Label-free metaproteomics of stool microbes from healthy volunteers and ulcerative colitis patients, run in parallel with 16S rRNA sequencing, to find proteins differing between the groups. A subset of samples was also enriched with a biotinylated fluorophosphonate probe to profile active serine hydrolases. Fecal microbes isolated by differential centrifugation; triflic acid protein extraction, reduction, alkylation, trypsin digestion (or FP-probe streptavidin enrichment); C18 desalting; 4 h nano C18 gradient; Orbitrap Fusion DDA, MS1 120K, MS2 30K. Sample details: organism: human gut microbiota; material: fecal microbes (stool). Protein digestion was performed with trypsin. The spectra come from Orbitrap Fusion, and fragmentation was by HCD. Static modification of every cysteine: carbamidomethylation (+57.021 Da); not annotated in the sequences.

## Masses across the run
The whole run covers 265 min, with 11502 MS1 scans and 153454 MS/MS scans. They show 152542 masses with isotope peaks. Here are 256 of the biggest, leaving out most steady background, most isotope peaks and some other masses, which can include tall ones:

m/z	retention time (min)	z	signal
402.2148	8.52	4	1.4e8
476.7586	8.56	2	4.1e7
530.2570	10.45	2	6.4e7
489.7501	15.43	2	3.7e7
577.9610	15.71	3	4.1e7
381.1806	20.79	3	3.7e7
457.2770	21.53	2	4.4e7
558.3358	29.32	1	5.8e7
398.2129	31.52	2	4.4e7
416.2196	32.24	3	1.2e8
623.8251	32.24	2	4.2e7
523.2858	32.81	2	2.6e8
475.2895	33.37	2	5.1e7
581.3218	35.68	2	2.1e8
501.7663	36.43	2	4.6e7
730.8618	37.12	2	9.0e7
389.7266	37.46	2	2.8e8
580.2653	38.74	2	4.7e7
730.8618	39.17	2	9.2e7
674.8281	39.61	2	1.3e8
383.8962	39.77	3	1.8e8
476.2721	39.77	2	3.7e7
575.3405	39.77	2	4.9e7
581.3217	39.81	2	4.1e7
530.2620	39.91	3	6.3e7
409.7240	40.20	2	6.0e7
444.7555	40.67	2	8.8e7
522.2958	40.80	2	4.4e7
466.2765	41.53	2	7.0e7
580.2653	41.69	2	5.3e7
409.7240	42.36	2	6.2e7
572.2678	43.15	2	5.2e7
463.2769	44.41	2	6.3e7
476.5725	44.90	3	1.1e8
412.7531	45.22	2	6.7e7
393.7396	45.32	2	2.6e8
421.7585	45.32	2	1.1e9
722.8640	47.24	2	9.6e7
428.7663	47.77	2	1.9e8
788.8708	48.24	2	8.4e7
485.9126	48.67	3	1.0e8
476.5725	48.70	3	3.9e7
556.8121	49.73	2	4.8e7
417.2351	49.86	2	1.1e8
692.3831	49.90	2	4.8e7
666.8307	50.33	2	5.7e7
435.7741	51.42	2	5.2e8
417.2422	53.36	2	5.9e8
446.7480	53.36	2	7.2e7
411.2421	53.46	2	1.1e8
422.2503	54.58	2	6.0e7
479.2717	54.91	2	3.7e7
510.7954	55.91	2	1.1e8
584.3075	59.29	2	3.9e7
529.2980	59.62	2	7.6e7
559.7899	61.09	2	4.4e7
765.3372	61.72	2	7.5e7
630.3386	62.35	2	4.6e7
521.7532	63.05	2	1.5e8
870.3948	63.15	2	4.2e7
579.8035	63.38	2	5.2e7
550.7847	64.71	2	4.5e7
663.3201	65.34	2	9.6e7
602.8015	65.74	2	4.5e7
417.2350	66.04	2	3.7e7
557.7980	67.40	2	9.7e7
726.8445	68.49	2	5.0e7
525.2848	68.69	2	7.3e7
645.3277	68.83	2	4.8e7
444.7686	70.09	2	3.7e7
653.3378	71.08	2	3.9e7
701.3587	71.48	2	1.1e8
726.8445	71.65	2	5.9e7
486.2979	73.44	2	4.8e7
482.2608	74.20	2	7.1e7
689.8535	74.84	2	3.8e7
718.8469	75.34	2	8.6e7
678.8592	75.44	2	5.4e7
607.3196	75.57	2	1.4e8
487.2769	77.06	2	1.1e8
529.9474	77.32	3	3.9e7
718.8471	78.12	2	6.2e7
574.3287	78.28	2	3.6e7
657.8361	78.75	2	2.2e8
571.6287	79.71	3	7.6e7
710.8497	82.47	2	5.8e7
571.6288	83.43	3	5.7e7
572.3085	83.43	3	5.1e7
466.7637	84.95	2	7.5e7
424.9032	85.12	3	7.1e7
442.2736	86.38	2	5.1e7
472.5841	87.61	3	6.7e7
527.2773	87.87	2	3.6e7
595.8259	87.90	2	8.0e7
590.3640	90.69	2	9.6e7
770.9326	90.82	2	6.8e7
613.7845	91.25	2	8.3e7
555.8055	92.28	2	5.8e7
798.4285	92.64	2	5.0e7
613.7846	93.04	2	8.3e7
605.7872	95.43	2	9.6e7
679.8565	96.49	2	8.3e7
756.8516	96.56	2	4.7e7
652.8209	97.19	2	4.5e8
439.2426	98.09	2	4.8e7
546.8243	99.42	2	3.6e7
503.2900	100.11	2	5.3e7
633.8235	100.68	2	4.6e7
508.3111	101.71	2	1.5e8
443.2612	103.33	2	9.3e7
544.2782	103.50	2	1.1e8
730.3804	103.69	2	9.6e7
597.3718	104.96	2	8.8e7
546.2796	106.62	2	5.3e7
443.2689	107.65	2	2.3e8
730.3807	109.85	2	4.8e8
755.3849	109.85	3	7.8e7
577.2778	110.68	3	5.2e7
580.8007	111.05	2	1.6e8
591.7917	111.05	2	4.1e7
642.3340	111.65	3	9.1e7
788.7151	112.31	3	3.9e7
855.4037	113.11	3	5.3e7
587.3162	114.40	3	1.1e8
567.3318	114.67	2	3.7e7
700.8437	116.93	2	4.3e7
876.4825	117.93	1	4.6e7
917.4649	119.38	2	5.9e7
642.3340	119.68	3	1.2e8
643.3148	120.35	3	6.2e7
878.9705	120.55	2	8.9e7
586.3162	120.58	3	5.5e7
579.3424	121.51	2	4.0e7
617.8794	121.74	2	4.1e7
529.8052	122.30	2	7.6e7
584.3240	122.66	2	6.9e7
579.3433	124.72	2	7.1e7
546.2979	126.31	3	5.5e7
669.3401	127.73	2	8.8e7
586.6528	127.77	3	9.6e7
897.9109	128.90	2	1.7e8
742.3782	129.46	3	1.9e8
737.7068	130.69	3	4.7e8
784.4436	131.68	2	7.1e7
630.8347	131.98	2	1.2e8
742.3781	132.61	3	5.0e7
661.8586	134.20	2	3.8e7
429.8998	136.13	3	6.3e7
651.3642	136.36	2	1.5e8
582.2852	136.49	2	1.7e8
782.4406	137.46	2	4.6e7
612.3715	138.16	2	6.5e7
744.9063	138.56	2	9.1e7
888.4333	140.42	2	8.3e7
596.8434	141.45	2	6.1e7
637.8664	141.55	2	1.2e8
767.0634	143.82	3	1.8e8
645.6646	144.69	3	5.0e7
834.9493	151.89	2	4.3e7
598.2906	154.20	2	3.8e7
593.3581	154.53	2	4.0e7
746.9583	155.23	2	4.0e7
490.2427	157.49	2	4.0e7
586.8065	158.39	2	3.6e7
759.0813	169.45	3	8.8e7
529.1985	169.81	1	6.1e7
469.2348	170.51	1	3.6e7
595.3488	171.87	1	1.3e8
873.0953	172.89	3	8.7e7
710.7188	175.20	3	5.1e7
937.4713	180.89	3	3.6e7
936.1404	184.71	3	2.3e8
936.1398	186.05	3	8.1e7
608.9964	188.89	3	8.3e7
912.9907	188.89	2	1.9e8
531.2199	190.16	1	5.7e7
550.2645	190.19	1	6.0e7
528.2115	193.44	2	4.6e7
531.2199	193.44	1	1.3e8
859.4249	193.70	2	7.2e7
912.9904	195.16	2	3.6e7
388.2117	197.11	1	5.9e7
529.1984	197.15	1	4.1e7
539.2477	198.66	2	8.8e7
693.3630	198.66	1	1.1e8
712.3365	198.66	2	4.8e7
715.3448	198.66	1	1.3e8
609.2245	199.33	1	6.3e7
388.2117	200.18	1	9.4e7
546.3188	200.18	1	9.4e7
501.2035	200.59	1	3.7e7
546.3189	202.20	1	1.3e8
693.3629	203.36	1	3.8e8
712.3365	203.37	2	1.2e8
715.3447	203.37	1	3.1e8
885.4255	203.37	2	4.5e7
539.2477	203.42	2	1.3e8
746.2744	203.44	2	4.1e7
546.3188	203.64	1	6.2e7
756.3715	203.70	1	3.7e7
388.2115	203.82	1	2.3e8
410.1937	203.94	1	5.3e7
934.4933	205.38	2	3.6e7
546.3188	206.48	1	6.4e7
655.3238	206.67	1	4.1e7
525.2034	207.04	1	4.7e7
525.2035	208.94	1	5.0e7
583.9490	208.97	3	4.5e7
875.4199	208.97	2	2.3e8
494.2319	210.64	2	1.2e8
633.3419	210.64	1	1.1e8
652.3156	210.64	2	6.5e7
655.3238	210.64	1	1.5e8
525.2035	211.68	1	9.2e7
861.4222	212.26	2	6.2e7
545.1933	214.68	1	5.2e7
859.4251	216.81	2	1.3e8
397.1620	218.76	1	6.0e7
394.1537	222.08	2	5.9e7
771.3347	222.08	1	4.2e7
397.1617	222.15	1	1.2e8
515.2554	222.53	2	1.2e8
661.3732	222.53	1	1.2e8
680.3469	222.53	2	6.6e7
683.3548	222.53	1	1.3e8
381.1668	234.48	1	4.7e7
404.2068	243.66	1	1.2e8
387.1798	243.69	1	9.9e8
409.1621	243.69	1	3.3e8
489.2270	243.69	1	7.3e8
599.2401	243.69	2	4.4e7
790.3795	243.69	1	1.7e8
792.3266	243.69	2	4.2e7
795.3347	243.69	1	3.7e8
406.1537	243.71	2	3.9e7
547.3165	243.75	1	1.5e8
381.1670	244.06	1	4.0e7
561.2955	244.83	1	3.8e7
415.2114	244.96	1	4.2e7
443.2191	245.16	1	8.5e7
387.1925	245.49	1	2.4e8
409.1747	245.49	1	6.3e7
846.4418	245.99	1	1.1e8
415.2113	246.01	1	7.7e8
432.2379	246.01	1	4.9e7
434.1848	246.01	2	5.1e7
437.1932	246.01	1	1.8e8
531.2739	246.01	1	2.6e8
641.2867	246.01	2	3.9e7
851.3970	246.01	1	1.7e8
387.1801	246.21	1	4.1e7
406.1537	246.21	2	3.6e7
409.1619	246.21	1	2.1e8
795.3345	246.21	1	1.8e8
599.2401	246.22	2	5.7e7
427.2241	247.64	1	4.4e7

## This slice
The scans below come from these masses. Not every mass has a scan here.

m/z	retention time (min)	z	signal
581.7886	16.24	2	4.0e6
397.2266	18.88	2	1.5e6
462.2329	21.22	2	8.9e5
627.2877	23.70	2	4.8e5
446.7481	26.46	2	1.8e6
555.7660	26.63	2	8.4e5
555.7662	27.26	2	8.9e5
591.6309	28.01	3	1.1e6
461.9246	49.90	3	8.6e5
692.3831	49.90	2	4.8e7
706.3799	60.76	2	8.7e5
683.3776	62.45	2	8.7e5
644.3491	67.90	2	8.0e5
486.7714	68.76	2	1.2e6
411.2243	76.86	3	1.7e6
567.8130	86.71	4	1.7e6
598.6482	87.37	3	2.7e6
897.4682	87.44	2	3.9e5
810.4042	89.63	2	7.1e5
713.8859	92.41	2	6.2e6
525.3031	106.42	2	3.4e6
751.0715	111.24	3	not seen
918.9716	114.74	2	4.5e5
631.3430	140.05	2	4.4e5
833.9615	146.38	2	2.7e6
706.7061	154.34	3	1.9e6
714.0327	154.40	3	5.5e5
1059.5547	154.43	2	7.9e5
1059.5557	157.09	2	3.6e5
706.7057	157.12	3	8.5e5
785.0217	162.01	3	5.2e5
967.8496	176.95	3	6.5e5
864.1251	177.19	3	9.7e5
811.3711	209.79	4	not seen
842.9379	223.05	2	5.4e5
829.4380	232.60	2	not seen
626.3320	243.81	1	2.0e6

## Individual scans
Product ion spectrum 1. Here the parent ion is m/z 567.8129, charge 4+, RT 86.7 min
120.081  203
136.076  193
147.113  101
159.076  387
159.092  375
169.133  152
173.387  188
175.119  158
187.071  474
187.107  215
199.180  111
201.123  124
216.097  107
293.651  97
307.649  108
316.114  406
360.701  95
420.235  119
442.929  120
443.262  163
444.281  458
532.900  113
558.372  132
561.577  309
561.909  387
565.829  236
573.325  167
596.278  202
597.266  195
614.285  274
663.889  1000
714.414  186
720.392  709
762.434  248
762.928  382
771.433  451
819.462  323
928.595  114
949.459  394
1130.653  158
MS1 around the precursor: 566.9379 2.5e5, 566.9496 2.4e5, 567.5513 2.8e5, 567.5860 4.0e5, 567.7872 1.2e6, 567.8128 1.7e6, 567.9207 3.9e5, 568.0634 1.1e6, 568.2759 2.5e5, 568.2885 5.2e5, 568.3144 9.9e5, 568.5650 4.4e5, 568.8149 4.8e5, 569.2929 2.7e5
Interpretation: QGVNNTINTPVSDKELAALKR
Estimated confidence: 90%
Assignments:
- y1, 175.119
- y5, 558.372
- y8, 928.595
- y10, 1130.653
- y10^2+, 565.829
- y12^2+, 663.889
- y12^3+, 442.929
- y13^2+, 714.414
- y14^2+, 771.433
- b6, 614.285
- y14-H2O^2+, 762.434
- y14-NH3^2+, 762.928
- y15-NH3^2+, 819.462
- b6-H2O, 596.278
- b6-NH3, 597.266
- internal VS, 187.107
- internal NT, 216.097
- y12^3+ isotope, 443.262

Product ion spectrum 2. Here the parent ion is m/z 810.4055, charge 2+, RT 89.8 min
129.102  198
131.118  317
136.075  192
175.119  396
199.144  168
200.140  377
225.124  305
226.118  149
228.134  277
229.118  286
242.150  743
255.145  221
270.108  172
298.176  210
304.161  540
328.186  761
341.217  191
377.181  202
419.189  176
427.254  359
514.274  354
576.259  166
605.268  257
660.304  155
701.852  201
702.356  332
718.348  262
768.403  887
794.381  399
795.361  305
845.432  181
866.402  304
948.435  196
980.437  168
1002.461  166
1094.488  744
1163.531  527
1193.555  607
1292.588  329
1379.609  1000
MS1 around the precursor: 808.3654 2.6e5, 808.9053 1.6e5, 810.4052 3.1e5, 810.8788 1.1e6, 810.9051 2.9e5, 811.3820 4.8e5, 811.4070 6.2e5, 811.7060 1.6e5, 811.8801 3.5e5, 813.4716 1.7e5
Interpretation: IDVVVNNAAEQYER
Estimated confidence: 99%
Assignments:
- y1, 175.119
- y2, 304.161
- y6, 795.361
- y7, 866.402
- y8, 980.437
- y9, 1094.488
- y10, 1193.555
- b2, 229.118
- b3, 328.186
- b4, 427.254
- Imm-Y, 136.075

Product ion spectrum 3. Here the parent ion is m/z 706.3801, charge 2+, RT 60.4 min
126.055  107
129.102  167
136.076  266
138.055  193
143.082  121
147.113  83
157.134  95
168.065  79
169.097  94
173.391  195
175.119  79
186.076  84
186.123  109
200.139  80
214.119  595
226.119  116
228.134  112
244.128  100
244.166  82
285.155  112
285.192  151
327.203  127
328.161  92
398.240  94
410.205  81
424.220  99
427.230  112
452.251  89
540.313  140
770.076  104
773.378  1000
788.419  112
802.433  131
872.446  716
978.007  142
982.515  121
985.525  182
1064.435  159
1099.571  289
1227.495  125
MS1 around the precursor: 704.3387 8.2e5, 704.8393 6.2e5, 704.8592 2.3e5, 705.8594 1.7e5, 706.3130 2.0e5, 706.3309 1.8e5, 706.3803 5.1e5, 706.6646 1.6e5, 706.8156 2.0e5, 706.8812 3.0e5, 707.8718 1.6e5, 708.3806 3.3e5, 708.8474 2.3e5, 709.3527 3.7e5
Interpretation: AAAVNIVPNS(+27.99)TGAAK
Estimated confidence: 50%
Other candidates: AAAVNIVPNST(+27.99)GAAK (confidence 30%)
The fragments leave the site open.
Assignments (first sequence):
- y1, 147.113
- y8, 773.378
- y9, 872.446
- y10, 985.525
- y11, 1099.571
- b2, 143.082
- b3, 214.119
- b5, 427.230
- b6, 540.313
- y1-H2O, 129.102
- y2-H2O, 200.139
- b5-NH3, 410.205
- a3, 186.123
- internal NI, 228.134
- internal AVN, 285.155
- internal VNI, 327.203
- internal AVNI, 398.240

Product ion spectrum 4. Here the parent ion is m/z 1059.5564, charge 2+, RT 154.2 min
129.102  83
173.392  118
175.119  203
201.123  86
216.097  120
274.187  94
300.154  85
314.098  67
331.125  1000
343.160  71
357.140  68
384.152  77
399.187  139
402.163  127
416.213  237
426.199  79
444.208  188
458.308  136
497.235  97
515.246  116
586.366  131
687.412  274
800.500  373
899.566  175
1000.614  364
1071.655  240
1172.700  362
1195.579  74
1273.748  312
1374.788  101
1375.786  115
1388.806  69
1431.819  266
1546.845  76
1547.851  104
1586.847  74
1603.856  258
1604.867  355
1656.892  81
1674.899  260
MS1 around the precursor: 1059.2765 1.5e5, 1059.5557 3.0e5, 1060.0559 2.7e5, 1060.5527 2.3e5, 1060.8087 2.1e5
Interpretation: TNDIAGDGTTTATVLTQAIVR
Estimated confidence: 99%
Assignments:
- y1, 175.119
- y2, 274.187
- y4, 458.308
- y5, 586.366
- y6, 687.412
- y7, 800.500
- y8, 899.566
- y9, 1000.614
- y10, 1071.655
- y11, 1172.700
- y12, 1273.748
- y13, 1374.788
- y14, 1431.819
- y15, 1546.845
- y16, 1603.856
- y17, 1674.899
- b2, 216.097
- b3, 331.125
- b4, 444.208
- b5, 515.246
- y16-NH3, 1586.847
- y17-H2O, 1656.892
- b3-NH3, 314.098
- b4-H2O, 426.199
- b5-H2O, 497.235
- a4, 416.213
- internal TV, 201.123
- internal DIA, 300.154
- internal NDI, 343.160
- y13 isotope, 1375.786
- y15 isotope, 1547.851
- y16 isotope, 1604.867

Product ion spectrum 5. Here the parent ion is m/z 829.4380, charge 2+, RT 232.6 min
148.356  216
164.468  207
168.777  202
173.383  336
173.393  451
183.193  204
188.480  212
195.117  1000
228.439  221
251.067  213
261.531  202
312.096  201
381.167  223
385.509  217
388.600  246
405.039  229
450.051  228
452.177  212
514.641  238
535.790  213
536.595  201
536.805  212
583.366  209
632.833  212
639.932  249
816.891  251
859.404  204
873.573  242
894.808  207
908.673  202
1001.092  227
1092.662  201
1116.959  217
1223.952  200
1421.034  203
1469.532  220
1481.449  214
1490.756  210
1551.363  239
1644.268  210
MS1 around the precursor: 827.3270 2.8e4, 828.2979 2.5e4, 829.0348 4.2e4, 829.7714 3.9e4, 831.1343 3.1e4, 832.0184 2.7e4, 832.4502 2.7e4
Interpretation: not identified

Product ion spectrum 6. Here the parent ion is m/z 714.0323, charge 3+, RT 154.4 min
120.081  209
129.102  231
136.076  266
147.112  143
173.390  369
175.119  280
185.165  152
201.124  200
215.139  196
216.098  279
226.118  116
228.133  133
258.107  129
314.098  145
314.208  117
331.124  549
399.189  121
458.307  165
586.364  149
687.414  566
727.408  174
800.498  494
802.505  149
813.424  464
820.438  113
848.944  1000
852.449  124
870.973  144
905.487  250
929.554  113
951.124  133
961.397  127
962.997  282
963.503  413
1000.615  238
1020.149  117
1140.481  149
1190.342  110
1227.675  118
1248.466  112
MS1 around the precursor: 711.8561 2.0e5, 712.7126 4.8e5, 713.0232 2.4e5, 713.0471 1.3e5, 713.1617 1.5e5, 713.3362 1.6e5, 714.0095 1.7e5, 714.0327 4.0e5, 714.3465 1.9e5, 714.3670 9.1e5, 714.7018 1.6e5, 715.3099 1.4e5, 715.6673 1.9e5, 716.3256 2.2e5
Against scan 4, the neutral mass is about 21.98 Da heavier. Shared peaks include that scan's b2, b3, y1, y4, y5, y6, y7 and y9.
Interpretation: TNDIAGDGTTTATVLTQAIVR and a sodium ion in place of a proton (+21.982 Da), position not fixed by the fragments
Estimated confidence: 90%
Assignments:
- y1, 175.119
- y4, 458.307
- y5, 586.364
- y6, 687.414
- y7, 800.498
- y9, 1000.615
- y16^2+, 813.424
- y17^2+, 848.944
- y18^2+, 905.487
- y19^2+, 962.997
- b2, 216.098
- b3, 331.124
- b12, 1140.481
- b3-NH3, 314.098
- internal TV, 201.124
- internal LT, 215.139
- internal TVL, 314.208
- y19^2+ isotope, 963.503

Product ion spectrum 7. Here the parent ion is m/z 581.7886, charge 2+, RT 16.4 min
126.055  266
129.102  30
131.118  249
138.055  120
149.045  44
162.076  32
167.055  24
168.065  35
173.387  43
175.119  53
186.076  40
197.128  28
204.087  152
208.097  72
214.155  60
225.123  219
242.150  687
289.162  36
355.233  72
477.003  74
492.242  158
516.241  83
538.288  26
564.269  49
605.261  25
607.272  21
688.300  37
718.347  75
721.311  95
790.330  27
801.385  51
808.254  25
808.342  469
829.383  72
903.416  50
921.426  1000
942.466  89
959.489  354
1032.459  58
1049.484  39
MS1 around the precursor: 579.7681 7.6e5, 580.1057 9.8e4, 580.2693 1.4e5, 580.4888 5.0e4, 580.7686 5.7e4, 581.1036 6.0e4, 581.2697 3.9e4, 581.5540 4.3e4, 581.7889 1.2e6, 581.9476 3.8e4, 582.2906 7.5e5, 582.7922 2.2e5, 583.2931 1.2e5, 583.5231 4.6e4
Interpretation: LQLSNDN(+203.08)R
Estimated confidence: 90%
Assignments:
- y1, 175.119
- y2, 492.242
- y3, 607.272
- y4, 721.311
- y5, 808.342
- y6, 921.426
- y7, 1049.484
- b2, 242.150
- b3, 355.233
- y5-H2O, 790.330
- y6-H2O, 903.416
- y7-NH3, 1032.459
- y7-H2O^2+, 516.241
- b2-NH3, 225.123
- a2, 214.155

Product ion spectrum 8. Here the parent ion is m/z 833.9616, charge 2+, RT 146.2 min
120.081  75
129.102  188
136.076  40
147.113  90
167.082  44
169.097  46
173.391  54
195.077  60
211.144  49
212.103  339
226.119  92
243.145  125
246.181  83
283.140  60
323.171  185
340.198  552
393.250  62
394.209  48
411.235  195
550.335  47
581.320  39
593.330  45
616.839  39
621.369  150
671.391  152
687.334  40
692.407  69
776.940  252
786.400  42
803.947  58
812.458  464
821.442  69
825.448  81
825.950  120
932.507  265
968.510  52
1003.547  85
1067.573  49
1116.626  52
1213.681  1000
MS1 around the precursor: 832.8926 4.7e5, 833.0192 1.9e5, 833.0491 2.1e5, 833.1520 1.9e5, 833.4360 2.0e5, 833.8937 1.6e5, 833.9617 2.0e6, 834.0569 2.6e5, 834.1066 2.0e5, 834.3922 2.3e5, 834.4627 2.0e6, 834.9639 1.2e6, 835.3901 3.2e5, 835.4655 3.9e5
Interpretation: unassigned

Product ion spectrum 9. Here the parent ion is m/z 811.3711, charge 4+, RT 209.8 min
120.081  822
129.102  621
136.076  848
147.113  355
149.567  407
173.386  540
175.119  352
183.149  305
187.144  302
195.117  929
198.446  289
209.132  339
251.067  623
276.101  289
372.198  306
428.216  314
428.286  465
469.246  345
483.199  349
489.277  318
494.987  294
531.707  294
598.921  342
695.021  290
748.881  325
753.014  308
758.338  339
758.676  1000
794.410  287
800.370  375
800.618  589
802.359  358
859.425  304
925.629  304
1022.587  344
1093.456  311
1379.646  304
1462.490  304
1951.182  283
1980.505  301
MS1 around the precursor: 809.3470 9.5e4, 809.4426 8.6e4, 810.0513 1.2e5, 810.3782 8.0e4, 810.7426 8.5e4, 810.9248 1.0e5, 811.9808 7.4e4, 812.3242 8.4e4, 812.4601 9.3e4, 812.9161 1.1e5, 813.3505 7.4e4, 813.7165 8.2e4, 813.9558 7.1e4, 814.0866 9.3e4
Interpretation: unidentified

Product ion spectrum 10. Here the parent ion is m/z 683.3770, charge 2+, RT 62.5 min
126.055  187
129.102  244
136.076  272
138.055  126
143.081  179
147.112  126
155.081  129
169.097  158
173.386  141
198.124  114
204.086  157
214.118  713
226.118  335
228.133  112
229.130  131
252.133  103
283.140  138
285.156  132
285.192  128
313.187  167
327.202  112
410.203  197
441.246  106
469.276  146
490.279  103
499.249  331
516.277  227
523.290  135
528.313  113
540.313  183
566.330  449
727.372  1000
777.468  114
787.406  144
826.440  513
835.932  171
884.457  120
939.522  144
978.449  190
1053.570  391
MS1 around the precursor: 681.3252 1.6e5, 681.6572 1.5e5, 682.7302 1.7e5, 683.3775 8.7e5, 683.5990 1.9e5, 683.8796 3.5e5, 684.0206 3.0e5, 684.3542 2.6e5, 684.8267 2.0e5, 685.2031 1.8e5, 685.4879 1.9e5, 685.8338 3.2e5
Interpretation: AAAVNIVPNS(-18.01)TGAAK
Estimated confidence: 65%
Other candidates: AAAVNIVPNST(-18.01)GAAK (confidence 20%)
The fragments leave the site open.
Assignments (first sequence):
- y1, 147.112
- y6, 516.277
- y8, 727.372
- y9, 826.440
- y10, 939.522
- y11, 1053.570
- b2, 143.081
- b3, 214.118
- b4, 313.187
- b6, 540.313
- y1-H2O, 129.102
- y6-NH3, 499.249
- b5-NH3, 410.203
- b6-NH3, 523.290
- a4, 285.192
- internal NI, 228.133
- internal AVN, 285.156
- internal VNI, 327.202

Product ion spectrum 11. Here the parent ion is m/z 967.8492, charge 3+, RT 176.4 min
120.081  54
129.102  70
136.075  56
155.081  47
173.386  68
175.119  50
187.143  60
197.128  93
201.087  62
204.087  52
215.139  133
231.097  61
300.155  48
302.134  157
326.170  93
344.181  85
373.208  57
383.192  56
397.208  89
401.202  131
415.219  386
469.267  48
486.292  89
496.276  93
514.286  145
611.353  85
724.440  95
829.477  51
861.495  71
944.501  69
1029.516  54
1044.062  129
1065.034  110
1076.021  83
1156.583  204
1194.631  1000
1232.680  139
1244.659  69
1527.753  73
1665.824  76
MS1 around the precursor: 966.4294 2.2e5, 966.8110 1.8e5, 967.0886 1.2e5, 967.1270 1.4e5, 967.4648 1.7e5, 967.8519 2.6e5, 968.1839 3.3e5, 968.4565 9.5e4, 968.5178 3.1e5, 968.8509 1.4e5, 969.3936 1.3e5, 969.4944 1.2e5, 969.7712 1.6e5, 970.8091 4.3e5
Interpretation: LTEAVPGFPIVLHGGSGIPDDQIQEAIK
Estimated confidence: 90%
Assignments:
- y7, 829.477
- y8, 944.501
- y10, 1156.583
- y15, 1527.753
- y20^2+, 1044.062
- y23^2+, 1194.631
- b2, 215.139
- b3, 344.181
- b4, 415.219
- b5, 514.286
- y1-H2O, 129.102
- b2-H2O, 197.128
- b3-H2O, 326.170
- b4-H2O, 397.208
- b5-H2O, 496.276
- a2, 187.143
- a5, 486.292
- internal PG, 155.081
- internal EA, 201.087
- internal TE, 231.097
- internal EAV, 300.155
- internal TEA, 302.134
- internal GIPD, 383.192
- internal TEAV, 401.202
- internal PGFPIV, 611.353
- Imm-F, 120.081

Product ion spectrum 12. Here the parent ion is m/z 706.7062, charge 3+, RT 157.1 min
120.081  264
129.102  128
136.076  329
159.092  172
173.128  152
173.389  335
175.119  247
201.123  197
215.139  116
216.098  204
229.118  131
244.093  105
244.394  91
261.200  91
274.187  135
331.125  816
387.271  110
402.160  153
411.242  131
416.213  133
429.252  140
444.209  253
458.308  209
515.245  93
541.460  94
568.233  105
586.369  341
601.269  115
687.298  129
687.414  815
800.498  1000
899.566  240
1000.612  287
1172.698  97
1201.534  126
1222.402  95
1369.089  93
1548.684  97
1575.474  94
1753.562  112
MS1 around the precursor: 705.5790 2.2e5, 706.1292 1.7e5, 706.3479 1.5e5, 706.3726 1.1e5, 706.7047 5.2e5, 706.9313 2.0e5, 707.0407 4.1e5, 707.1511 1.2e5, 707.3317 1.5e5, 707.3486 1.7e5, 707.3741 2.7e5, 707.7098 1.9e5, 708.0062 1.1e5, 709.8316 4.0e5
Same neutral mass as scan 4, at another charge, but 3 min later. Shared peaks include that scan's y2, y4, y5, y6, y7, y8, y9 and y11.
Interpretation: TNDIAGDGTTTATVLTQAIVR
Estimated confidence: 99%
Assignments:
- y1, 175.119
- y2, 274.187
- y3, 387.271
- y4, 458.308
- y5, 586.369
- y6, 687.414
- y7, 800.498
- y8, 899.566
- y9, 1000.612
- y11, 1172.698
- b2, 216.098
- b3, 331.125
- b4, 444.209
- b5, 515.245
- b7, 687.298
- b13-H2O, 1201.534
- a4, 416.213
- internal TV-CO, 173.128
- internal TV, 201.123
- internal LT, 215.139
- internal DI, 229.118
- internal AGD, 244.093

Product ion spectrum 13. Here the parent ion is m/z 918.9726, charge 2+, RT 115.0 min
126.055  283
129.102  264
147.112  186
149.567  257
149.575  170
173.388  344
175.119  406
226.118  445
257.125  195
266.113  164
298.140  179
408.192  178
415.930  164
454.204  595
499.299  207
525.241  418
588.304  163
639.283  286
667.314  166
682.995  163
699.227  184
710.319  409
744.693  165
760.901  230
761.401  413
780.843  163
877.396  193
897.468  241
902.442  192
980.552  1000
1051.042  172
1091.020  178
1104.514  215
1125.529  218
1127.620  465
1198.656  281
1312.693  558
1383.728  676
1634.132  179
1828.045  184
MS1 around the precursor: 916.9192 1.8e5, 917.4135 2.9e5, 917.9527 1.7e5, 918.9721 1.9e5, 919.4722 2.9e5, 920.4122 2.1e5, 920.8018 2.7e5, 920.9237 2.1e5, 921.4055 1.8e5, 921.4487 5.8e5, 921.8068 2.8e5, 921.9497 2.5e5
Interpretation: (+43.01)-SSVHANAFPSTPVNPLR
Estimated confidence: 80%
Assignments:
- y1, 175.119
- y4, 499.299
- y9, 980.552
- y10, 1127.620
- y11, 1198.656
- y12, 1312.693
- y13, 1383.728
- y14^2+, 760.901
- b4, 454.204
- b5, 525.241
- b6, 639.283
- b7, 710.319
- internal ANA, 257.125
- y14^2+ isotope, 761.401

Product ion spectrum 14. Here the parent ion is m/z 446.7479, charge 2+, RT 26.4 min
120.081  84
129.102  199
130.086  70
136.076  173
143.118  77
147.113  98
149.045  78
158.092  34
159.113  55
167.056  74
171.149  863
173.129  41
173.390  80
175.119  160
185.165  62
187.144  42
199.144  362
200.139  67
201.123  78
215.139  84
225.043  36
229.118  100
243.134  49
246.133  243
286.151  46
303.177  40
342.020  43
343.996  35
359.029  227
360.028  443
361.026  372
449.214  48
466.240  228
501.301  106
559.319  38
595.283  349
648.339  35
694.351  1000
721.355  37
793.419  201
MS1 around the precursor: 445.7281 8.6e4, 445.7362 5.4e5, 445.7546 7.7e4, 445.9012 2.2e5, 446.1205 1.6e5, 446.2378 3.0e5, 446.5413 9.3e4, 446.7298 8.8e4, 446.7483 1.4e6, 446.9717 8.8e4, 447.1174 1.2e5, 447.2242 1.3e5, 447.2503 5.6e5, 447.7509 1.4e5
Interpretation: VVVEYQR
Estimated confidence: 99%
Assignments:
- y1, 175.119
- y2, 303.177
- y3, 466.240
- y4, 595.283
- y5, 694.351
- y6, 793.419
- b2, 199.144
- y1-NH3, 158.092
- y2-NH3, 286.151
- y3-NH3, 449.214
- a2, 171.149
- internal VE-CO, 201.123
- internal VE, 229.118
- Imm-Y, 136.076

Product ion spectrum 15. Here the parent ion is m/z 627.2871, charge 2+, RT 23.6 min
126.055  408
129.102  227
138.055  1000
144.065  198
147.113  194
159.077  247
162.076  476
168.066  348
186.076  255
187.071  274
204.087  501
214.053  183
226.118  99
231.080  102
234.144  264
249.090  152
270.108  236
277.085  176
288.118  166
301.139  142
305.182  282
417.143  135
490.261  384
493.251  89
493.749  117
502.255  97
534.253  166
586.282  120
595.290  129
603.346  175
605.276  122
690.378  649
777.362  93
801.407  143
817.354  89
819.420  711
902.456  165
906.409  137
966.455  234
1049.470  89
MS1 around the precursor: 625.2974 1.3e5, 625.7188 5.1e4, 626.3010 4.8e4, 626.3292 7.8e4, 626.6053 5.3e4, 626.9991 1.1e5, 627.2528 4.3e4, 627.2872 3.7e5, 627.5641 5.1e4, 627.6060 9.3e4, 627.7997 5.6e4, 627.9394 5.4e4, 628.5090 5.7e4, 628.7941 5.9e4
Interpretation: DATM(+15.99)ESLGQASK
Estimated confidence: 99%
Assignments:
- y1, 147.113
- y2, 234.144
- y3, 305.182
- y5, 490.261
- y6, 603.346
- y7, 690.378
- y8, 819.420
- y9, 966.455
- y10^2+, 534.253
- b2, 187.071
- b3, 288.118
- y1-H2O, 129.102
- y8-H2O, 801.407
- y9-CH4SO, 902.456
- y10-CH4SO^2+, 502.255
- b3-H2O, 270.108
- b4-H2O, 417.143
- a2, 159.077
- p-CH4SO^2+, 595.290
- internal TM(+15.99)-H2O, 231.080
- internal TM(+15.99), 249.090
- internal M(+15.99)E, 277.085

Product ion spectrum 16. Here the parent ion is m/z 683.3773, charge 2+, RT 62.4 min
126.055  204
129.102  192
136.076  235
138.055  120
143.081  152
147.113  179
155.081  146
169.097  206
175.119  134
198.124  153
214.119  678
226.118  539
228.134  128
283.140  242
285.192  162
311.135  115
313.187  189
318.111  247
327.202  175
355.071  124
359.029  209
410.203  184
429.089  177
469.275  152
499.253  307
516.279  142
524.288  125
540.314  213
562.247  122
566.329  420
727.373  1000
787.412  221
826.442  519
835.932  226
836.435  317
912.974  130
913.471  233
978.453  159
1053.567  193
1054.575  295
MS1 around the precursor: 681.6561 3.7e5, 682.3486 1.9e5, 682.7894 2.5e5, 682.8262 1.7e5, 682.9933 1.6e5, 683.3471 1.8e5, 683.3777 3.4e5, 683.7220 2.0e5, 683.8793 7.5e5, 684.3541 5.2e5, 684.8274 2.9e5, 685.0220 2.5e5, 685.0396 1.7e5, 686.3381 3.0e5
Interpretation: AAAVNIVPNS(-18.01)TGAAK
Estimated confidence: 65%
Other candidates: AAAVNIVPNST(-18.01)GAAK (confidence 20%)
The fragments leave the site open.
Assignments (first sequence):
- y1, 147.113
- y6, 516.279
- y8, 727.373
- y9, 826.442
- y11, 1053.567
- b2, 143.081
- b3, 214.119
- b4, 313.187
- b6, 540.314
- y1-H2O, 129.102
- y6-NH3, 499.253
- b5-NH3, 410.203
- a4, 285.192
- internal VNI, 327.202

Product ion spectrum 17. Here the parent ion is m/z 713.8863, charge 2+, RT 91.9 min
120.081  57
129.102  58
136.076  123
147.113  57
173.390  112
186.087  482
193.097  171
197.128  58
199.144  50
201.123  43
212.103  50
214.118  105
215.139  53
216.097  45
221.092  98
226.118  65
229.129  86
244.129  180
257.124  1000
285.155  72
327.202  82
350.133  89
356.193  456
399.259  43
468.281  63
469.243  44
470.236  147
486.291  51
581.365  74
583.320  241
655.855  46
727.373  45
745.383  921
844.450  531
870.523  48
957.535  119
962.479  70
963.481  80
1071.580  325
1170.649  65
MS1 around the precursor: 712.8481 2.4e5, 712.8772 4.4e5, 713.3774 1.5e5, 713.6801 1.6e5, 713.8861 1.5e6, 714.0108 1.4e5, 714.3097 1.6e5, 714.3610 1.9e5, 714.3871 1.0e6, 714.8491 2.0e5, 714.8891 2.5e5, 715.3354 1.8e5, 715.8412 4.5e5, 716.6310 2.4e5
Interpretation: (+43.01)-AAAVNIVPNSTGAAK
Estimated confidence: 90%
Assignments:
- y1, 147.113
- y8, 745.383
- y9, 844.450
- y10, 957.535
- y11, 1071.580
- y12, 1170.649
- b2, 186.087
- b3, 257.124
- b4, 356.193
- b5, 470.236
- b6, 583.320
- y1-H2O, 129.102
- y2-NH3, 201.123
- y8-H2O, 727.373
- b10-NH3, 963.481
- a3, 229.129
- internal VP, 197.128
- internal PN, 212.103
- internal VN, 214.118
- internal AVN, 285.155
- internal VNI, 327.202

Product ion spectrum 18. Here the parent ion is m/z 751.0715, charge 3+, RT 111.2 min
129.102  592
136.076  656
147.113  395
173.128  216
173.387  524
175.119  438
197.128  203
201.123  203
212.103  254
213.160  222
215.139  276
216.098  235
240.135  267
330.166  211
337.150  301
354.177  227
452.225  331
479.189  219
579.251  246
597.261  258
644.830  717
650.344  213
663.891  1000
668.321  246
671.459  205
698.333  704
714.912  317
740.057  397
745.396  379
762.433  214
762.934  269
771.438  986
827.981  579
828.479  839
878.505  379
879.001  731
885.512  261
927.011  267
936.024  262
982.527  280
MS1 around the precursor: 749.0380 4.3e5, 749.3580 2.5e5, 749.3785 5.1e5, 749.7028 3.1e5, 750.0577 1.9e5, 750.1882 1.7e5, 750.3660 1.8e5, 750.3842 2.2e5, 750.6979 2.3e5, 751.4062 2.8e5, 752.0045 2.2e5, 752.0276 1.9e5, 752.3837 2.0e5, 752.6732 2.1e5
Compared with scan 1, this peptide measures about 17.03 Da lighter. The peaks in common include scan 1's y1, y12^2+ and y14^2+. Shifted by that mass: that scan's b6 to 597.261.
Interpretation: (-17.03)-QGVNNTINTPVSDKELAALKR
Estimated confidence: 90%
Assignments:
- y1, 175.119
- y6, 671.459
- y12^2+, 663.891
- y14^2+, 771.438
- y15^2+, 827.981
- y16^2+, 878.505
- b6, 597.261
- y14-H2O^2+, 762.433
- y17-NH3^2+, 927.011
- b5-NH3, 479.189
- b6-H2O, 579.251
- a3, 240.135
- p-NH3^3+, 745.396
- y14-H2O^2+ isotope, 762.934
- y15^2+ isotope, 828.479
- y16^2+ isotope, 879.001

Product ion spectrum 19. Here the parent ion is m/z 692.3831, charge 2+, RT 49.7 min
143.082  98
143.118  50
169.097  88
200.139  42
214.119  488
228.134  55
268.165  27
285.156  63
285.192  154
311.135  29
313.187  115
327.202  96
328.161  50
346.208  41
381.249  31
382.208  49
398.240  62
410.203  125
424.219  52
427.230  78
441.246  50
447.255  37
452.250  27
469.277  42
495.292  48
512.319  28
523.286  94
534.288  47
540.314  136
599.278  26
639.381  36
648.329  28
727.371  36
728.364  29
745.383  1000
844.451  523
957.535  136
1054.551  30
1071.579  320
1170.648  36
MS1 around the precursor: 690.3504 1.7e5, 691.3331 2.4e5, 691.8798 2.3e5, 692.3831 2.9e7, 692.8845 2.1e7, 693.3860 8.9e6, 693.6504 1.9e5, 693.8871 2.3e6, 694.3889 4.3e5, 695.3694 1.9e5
Against scan 17, this peptide measures about 43.01 Da lighter. Recurring here: scan 17's y8, y9, y10, y11 and y12. Moved by the same mass: that scan's b2 to 143.082, b3 to 214.119, b4 to 313.187, b5 to 427.230, b6 to 540.314.
Interpretation: AAAVNIVPNSTGAAK
Estimated confidence: 99%
Assignments:
- y4, 346.208
- y5, 447.255
- y6, 534.288
- y7, 648.329
- y8, 745.383
- y9, 844.451
- y10, 957.535
- y11, 1071.579
- y12, 1170.648
- b2, 143.082
- b3, 214.119
- b4, 313.187
- b5, 427.230
- b6, 540.314
- b7, 639.381
- y2-H2O, 200.139
- y8-H2O, 727.371
- y8-NH3, 728.364
- y11-NH3, 1054.551
- b5-NH3, 410.203
- b6-NH3, 523.286
- a4, 285.192
- a6, 512.319
- internal NI, 228.134
- internal AVN, 285.156
- internal VNI, 327.202
- internal AVNI, 398.240

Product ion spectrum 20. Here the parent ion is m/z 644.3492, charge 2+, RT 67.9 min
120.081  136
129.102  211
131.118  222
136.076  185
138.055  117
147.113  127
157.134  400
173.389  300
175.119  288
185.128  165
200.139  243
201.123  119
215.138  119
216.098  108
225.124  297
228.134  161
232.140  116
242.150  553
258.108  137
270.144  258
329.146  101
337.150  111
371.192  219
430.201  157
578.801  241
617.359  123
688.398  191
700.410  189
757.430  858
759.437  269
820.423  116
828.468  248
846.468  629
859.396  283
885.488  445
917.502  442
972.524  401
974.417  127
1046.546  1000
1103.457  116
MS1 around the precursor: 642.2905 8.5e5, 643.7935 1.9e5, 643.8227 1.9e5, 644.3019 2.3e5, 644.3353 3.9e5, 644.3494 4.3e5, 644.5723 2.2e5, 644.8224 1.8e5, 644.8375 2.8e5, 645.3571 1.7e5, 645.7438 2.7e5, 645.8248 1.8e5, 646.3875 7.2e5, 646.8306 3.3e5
Interpretation: LQEASAATELVR
Estimated confidence: 99%
Assignments:
- y1, 175.119
- y5, 617.359
- y6, 688.398
- y7, 759.437
- y8, 846.468
- y9, 917.502
- y10, 1046.546
- b2, 242.150
- b3, 371.192
- y11-H2O^2+, 578.801
- b2-NH3, 225.124
- internal QE, 258.108
- internal QEA, 329.146

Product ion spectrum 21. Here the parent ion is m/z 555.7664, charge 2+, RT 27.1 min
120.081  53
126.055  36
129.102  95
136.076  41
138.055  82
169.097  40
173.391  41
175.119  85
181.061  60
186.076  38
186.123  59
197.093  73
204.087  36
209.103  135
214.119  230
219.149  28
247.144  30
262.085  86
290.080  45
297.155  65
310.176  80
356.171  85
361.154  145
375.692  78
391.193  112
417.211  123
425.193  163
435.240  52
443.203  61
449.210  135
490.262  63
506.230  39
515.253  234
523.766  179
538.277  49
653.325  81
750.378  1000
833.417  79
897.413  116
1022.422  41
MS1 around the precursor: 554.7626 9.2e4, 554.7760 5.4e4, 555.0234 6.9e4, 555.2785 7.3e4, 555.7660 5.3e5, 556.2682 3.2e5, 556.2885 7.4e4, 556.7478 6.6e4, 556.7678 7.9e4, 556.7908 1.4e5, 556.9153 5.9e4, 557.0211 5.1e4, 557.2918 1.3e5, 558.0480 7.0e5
Interpretation: VNM(+15.99)PYVSER
Estimated confidence: 99%
Assignments:
- y1, 175.119
- y3, 391.193
- y4, 490.262
- y5, 653.325
- y6, 750.378
- y6^2+, 375.692
- y7, 897.413
- y7^2+, 449.210
- y8^2+, 506.230
- b2, 214.119
- b3, 361.154
- y7-CH4SO, 833.417
- y7-CH4SO^2+, 417.211
- b2-NH3, 197.093
- b3-CH4SO, 297.155
- a2, 186.123
- p-CH4SO^2+, 523.766
- internal NM(+15.99), 262.085
- Imm-Y, 136.076

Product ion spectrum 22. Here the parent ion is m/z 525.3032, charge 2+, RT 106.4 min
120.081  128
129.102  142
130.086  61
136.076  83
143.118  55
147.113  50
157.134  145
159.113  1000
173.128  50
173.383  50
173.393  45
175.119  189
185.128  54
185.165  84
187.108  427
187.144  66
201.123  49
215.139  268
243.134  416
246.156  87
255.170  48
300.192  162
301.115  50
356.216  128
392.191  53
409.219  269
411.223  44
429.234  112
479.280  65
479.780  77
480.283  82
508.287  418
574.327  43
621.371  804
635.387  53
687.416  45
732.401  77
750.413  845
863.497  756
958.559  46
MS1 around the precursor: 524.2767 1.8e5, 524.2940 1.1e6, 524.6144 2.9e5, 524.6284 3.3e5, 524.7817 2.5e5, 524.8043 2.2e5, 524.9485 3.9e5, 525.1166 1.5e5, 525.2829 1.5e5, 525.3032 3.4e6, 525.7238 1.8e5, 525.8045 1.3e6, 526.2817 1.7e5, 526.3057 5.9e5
Interpretation: SVIELVYAR
Estimated confidence: 99%
Assignments:
- y1, 175.119
- y2, 246.156
- y3, 409.219
- y4, 508.287
- y5, 621.371
- y6, 750.413
- y7, 863.497
- b2, 187.108
- b3, 300.192
- b4, 429.234
- y3-NH3, 392.191
- y6-H2O, 732.401
- b4-H2O, 411.223
- a2, 159.113
- internal IE-CO, 215.139
- internal IE, 243.134
- internal IEL, 356.216
- Imm-Y, 136.076

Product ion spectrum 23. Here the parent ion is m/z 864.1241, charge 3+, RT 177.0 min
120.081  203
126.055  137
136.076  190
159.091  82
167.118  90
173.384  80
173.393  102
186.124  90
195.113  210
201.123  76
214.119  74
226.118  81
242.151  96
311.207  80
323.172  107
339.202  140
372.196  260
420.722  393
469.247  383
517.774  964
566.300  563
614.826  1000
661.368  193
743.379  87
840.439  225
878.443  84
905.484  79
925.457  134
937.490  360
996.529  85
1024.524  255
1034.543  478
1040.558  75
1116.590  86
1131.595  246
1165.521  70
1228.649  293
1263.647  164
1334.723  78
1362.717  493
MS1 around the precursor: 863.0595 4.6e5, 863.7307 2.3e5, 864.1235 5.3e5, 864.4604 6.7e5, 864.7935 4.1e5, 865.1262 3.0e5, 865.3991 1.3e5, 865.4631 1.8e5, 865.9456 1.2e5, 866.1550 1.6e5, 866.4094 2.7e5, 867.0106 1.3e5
Interpretation: GPLAPPQPFGPGFVPPPPPPPYGPGR
Estimated confidence: 90%
Assignments:
- y7, 743.379
- y7^2+, 372.196
- y8, 840.439
- y8^2+, 420.722
- y9, 937.490
- y9^2+, 469.247
- y10, 1034.543
- y10^2+, 517.774
- y11, 1131.595
- y11^2+, 566.300
- y12, 1228.649
- y12^2+, 614.826
- b4, 339.202
- b7, 661.368
- b9, 905.484
- b12, 1116.590
- b13, 1263.647
- b14, 1362.717
- a4, 311.207
- a14, 1334.723
- internal PP-CO, 167.118
- internal PP, 195.113
- internal PQ, 226.118
- internal PPQ, 323.172
- Imm-F, 120.081
- Imm-Y, 136.076

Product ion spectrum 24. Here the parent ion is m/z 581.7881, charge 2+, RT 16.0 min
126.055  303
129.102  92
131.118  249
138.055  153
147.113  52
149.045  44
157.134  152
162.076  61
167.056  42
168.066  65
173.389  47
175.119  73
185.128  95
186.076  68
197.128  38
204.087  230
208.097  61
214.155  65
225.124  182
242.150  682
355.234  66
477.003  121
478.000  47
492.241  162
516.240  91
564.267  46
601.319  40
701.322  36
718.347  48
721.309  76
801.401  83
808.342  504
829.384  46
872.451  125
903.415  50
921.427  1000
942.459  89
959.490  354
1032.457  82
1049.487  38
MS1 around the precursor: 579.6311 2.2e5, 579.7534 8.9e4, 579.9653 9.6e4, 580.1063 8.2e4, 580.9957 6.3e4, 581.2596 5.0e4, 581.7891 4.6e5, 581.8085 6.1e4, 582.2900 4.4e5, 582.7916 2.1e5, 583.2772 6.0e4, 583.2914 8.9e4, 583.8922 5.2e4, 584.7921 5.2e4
Same precursor as scan 7 and at about the same time. The peaks in common include scan 7's b2, b3, y1, y2, y4, y5, y6 and y7.
Interpretation: LQLSNDN(+203.08)R
Estimated confidence: 90%
Assignments:
- y1, 175.119
- y2, 492.241
- y4, 721.309
- y5, 808.342
- y6, 921.427
- y7, 1049.487
- b2, 242.150
- b3, 355.234
- y6-H2O, 903.415
- y7-NH3, 1032.457
- y7-H2O^2+, 516.240
- b2-NH3, 225.124
- a2, 214.155

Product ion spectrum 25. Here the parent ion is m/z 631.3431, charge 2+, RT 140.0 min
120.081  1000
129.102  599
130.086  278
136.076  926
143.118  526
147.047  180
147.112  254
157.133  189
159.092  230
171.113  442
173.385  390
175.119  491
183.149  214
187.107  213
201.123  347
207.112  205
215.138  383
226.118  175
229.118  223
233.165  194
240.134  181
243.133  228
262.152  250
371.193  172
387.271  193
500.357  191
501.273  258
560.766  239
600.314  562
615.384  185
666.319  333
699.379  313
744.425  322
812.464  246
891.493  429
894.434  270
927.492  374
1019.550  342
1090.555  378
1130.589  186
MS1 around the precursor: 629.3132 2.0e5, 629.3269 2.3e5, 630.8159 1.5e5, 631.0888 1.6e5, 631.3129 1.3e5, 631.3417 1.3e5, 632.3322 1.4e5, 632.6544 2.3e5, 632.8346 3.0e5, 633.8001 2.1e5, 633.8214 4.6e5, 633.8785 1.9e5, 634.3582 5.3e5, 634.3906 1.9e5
Interpretation: IEQFEDLLVR
Estimated confidence: 50%
Other candidates: LEQFEDLLVR (confidence 50%)
Leucine and isoleucine cannot be told apart here.
Assignments (first sequence):
- y1, 175.119
- y3, 387.271
- y4, 500.357
- y5, 615.384
- y6, 744.425
- y7, 891.493
- y8, 1019.550
- b2, 243.133
- b3, 371.193
- y8-H2O^2+, 501.273
- y9-H2O, 1130.589
- a2, 215.138
- Imm-F, 120.081

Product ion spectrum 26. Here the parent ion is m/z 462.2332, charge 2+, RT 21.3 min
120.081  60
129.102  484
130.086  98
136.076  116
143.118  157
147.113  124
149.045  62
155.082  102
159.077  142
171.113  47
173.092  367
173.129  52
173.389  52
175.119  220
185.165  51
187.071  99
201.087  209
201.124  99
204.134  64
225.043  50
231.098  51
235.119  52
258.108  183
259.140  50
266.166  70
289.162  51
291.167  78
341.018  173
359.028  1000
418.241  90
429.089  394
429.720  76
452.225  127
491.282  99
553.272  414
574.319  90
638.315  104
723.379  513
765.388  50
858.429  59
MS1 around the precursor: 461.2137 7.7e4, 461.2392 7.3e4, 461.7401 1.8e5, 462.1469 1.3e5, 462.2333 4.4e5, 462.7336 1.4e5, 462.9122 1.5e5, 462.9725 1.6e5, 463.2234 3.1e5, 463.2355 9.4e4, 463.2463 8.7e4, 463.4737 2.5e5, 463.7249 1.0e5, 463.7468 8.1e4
Interpretation: AEGITYNR
Estimated confidence: 99%
Assignments:
- y1, 175.119
- y2, 289.162
- y3, 452.225
- y4, 553.272
- y6, 723.379
- b2, 201.087
- b3, 258.108
- a2, 173.092
- Imm-Y, 136.076

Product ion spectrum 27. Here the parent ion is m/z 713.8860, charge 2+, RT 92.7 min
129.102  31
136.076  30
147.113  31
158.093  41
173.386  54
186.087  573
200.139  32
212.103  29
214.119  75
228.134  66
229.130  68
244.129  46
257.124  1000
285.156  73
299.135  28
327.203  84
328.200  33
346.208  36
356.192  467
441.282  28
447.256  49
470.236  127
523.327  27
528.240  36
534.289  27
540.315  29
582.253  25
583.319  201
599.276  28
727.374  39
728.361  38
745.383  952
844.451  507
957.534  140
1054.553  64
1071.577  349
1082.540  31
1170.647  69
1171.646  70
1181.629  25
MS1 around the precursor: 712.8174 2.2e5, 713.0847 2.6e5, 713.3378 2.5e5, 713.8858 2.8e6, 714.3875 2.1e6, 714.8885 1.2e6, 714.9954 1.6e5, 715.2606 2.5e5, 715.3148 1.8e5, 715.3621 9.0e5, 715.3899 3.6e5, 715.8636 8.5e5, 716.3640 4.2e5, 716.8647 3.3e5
Same precursor as scan 17. Shared peaks include scan 17's b5, b6, y1, y8, y9, y10, y11 and y12.
Interpretation: (+43.01)-AAAVNIVPNSTGAAK
Estimated confidence: 90%
Assignments:
- y1, 147.113
- y4, 346.208
- y5, 447.256
- y6, 534.289
- y8, 745.383
- y9, 844.451
- y10, 957.534
- y11, 1071.577
- y12, 1170.647
- b2, 186.087
- b3, 257.124
- b4, 356.192
- b5, 470.236
- b6, 583.319
- y1-H2O, 129.102
- y2-H2O, 200.139
- y4-H2O, 328.200
- y8-H2O, 727.374
- y8-NH3, 728.361
- y11-NH3, 1054.553
- a2, 158.093
- a3, 229.130
- internal PN, 212.103
- internal VN, 214.119
- internal NI, 228.134
- internal AVN, 285.156
- internal PNS, 299.135
- internal VNI, 327.203
- internal PNSTGA, 528.240
- y12 isotope, 1171.646

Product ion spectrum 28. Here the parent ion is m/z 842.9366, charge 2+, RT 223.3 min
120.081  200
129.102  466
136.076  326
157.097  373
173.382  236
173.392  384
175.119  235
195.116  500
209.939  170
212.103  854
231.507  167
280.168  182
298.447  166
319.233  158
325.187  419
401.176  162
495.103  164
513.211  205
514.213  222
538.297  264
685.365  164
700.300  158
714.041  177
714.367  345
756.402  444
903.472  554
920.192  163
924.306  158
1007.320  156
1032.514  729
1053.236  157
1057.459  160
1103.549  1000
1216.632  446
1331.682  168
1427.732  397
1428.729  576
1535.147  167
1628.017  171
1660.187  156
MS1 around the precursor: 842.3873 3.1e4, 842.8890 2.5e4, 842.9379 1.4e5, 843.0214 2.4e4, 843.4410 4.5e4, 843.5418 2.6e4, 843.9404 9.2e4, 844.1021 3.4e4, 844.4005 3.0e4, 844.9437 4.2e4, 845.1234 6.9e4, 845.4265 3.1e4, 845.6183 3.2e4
Interpretation: unidentified

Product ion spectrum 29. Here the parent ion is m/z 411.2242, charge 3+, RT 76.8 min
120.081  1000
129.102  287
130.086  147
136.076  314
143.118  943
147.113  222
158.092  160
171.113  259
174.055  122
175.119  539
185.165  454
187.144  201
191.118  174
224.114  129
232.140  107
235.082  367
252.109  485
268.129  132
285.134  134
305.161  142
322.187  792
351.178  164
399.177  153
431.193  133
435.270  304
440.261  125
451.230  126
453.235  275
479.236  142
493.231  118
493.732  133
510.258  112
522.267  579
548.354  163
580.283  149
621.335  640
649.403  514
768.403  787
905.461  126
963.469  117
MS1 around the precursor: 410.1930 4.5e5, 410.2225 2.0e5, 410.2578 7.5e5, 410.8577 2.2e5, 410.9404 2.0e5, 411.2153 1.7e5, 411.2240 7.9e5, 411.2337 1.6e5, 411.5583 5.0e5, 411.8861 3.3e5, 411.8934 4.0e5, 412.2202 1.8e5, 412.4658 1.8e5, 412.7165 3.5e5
Interpretation: LVNHFVAEFR
Estimated confidence: 99%
Assignments:
- y1, 175.119
- y2, 322.187
- y3, 451.230
- y4, 522.267
- y5, 621.335
- y6, 768.403
- y7, 905.461
- y7^2+, 453.235
- y8^2+, 510.258
- y1-NH3, 158.092
- y2-NH3, 305.161
- a2, 185.165
- internal VA-CO, 143.118
- internal VA, 171.113
- internal NH-CO, 224.114
- internal NH, 252.109
- internal HF, 285.134
- internal VNH, 351.178
- internal NHF, 399.177
- Imm-F, 120.081

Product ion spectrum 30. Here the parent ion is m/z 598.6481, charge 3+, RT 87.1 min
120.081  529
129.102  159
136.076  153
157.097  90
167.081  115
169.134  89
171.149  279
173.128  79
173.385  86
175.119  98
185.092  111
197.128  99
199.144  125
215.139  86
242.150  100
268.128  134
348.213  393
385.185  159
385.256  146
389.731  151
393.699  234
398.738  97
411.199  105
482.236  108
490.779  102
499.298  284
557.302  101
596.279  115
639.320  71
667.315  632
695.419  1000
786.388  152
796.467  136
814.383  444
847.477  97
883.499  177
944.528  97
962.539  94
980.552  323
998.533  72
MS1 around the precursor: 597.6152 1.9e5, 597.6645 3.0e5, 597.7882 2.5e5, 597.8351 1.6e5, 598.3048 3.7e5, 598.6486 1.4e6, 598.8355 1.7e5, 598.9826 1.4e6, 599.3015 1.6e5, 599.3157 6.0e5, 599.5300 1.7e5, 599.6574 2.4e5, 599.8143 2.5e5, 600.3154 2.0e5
Interpretation: SSVHANAFPSTPVNPLR
Estimated confidence: 99%
Assignments:
- y1, 175.119
- y3, 385.256
- y4, 499.298
- y6, 695.419
- y6^2+, 348.213
- y7, 796.467
- y7^2+, 398.738
- y8, 883.499
- y9, 980.552
- y9^2+, 490.779
- b4, 411.199
- b5, 482.236
- b6, 596.279
- b7, 667.315
- b8, 814.383
- y7-H2O^2+, 389.731
- y9-H2O, 962.539
- b13-H2O^2+, 639.320
- a8, 786.388
- internal PS-CO, 157.097
- internal PS-H2O, 167.081
- internal PV-CO, 169.134
- internal PS, 185.092
- internal PV, 197.128
- Imm-F, 120.081

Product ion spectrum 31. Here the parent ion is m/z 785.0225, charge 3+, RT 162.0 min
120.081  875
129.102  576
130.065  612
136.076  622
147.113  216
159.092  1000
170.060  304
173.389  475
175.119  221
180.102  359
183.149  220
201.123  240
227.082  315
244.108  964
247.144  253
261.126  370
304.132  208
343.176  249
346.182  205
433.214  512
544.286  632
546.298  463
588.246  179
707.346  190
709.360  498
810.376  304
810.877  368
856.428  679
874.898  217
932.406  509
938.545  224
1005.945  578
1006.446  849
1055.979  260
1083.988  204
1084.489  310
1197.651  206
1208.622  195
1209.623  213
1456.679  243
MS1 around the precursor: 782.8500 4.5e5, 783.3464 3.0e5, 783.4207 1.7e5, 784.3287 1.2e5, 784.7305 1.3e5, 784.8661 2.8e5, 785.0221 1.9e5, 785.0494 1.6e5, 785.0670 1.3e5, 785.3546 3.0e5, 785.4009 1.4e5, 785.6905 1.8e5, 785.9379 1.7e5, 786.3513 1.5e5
Interpretation: WGVFDEYNNDEKFYLSNGR
Estimated confidence: 99%
Assignments:
- y1, 175.119
- y3, 346.182
- y4, 433.214
- y5, 546.298
- y6, 709.360
- y7, 856.428
- y12, 1456.679
- y13^2+, 810.376
- y14^2+, 874.898
- y15^2+, 932.406
- y16^2+, 1005.945
- y18^2+, 1083.988
- b2, 244.108
- b3, 343.176
- internal LS, 201.123
- internal VF, 247.144
- Imm-F, 120.081
- Imm-Y, 136.076
- Imm-W, 159.092
- y13^2+ isotope, 810.877
- y16^2+ isotope, 1006.446
- y18^2+ isotope, 1084.489

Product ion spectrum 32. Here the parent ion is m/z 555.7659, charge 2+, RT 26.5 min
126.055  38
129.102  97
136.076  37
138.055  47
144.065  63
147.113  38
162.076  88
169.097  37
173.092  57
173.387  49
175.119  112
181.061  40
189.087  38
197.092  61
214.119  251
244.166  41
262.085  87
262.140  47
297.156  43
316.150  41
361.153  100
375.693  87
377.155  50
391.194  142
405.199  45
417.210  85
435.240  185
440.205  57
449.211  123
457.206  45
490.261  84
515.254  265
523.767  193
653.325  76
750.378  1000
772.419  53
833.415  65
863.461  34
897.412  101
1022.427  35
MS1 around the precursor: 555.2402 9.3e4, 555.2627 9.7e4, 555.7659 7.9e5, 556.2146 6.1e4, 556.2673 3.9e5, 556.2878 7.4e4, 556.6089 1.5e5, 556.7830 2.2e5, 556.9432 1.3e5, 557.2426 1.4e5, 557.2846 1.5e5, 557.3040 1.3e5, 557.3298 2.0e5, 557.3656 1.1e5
Same precursor as scan 21. Shared peaks include that scan's y1, y3, y4, y5, y6, y6^2+, y7 and y7^2+.
Interpretation: VNM(+15.99)PYVSER
Estimated confidence: 99%
Assignments:
- y1, 175.119
- y3, 391.194
- y4, 490.261
- y5, 653.325
- y6, 750.378
- y6^2+, 375.693
- y7, 897.412
- y7^2+, 449.211
- b2, 214.119
- b3, 361.153
- y7-CH4SO, 833.415
- y7-CH4SO^2+, 417.210
- y7-H2O^2+, 440.205
- b2-NH3, 197.092
- b3-CH4SO, 297.156
- p-CH4SO^2+, 523.767
- internal NM(+15.99), 262.085
- internal VSE, 316.150
- Imm-Y, 136.076

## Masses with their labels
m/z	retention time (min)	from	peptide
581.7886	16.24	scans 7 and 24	LQLSNDN(+203.08)R
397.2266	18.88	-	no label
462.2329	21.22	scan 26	AEGITYNR
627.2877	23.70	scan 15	DATM(+15.99)ESLGQASK
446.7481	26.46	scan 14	VVVEYQR
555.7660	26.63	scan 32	VNM(+15.99)PYVSER
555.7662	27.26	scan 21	VNM(+15.99)PYVSER
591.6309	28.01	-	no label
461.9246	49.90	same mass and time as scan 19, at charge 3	AAAVNIVPNSTGAAK
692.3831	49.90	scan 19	AAAVNIVPNSTGAAK
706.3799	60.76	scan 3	AAAVNIVPNS(+27.99)TGAAK (site uncertain)
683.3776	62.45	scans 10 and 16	AAAVNIVPNS(-18.01)TGAAK (site uncertain)
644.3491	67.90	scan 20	LQEASAATELVR
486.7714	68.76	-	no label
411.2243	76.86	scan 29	LVNHFVAEFR
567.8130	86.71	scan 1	QGVNNTINTPVSDKELAALKR
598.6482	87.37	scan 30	SSVHANAFPSTPVNPLR
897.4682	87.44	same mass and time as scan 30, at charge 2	SSVHANAFPSTPVNPLR
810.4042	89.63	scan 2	IDVVVNNAAEQYER
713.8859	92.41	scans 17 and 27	(+43.01)-AAAVNIVPNSTGAAK
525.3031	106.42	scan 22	SVIELVYAR
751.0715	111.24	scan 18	(-17.03)-QGVNNTINTPVSDKELAALKR
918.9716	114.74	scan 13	(+43.01)-SSVHANAFPSTPVNPLR (uncertain)
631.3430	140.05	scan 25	IEQFEDLLVR (I or L uncertain)
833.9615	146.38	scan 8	no label
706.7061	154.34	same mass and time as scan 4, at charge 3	TNDIAGDGTTTATVLTQAIVR
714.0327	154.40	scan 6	TNDIAGDGTTTATVLTQAIVR and a sodium ion in place of a proton (+21.982 Da), position not fixed by the fragments
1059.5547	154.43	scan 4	TNDIAGDGTTTATVLTQAIVR
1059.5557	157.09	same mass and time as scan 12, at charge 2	TNDIAGDGTTTATVLTQAIVR
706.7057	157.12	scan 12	TNDIAGDGTTTATVLTQAIVR
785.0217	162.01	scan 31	WGVFDEYNNDEKFYLSNGR
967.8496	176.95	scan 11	LTEAVPGFPIVLHGGSGIPDDQIQEAIK
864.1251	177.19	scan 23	GPLAPPQPFGPGFVPPPPPPPYGPGR
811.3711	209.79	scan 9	no label
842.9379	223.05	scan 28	no label
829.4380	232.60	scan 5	no label
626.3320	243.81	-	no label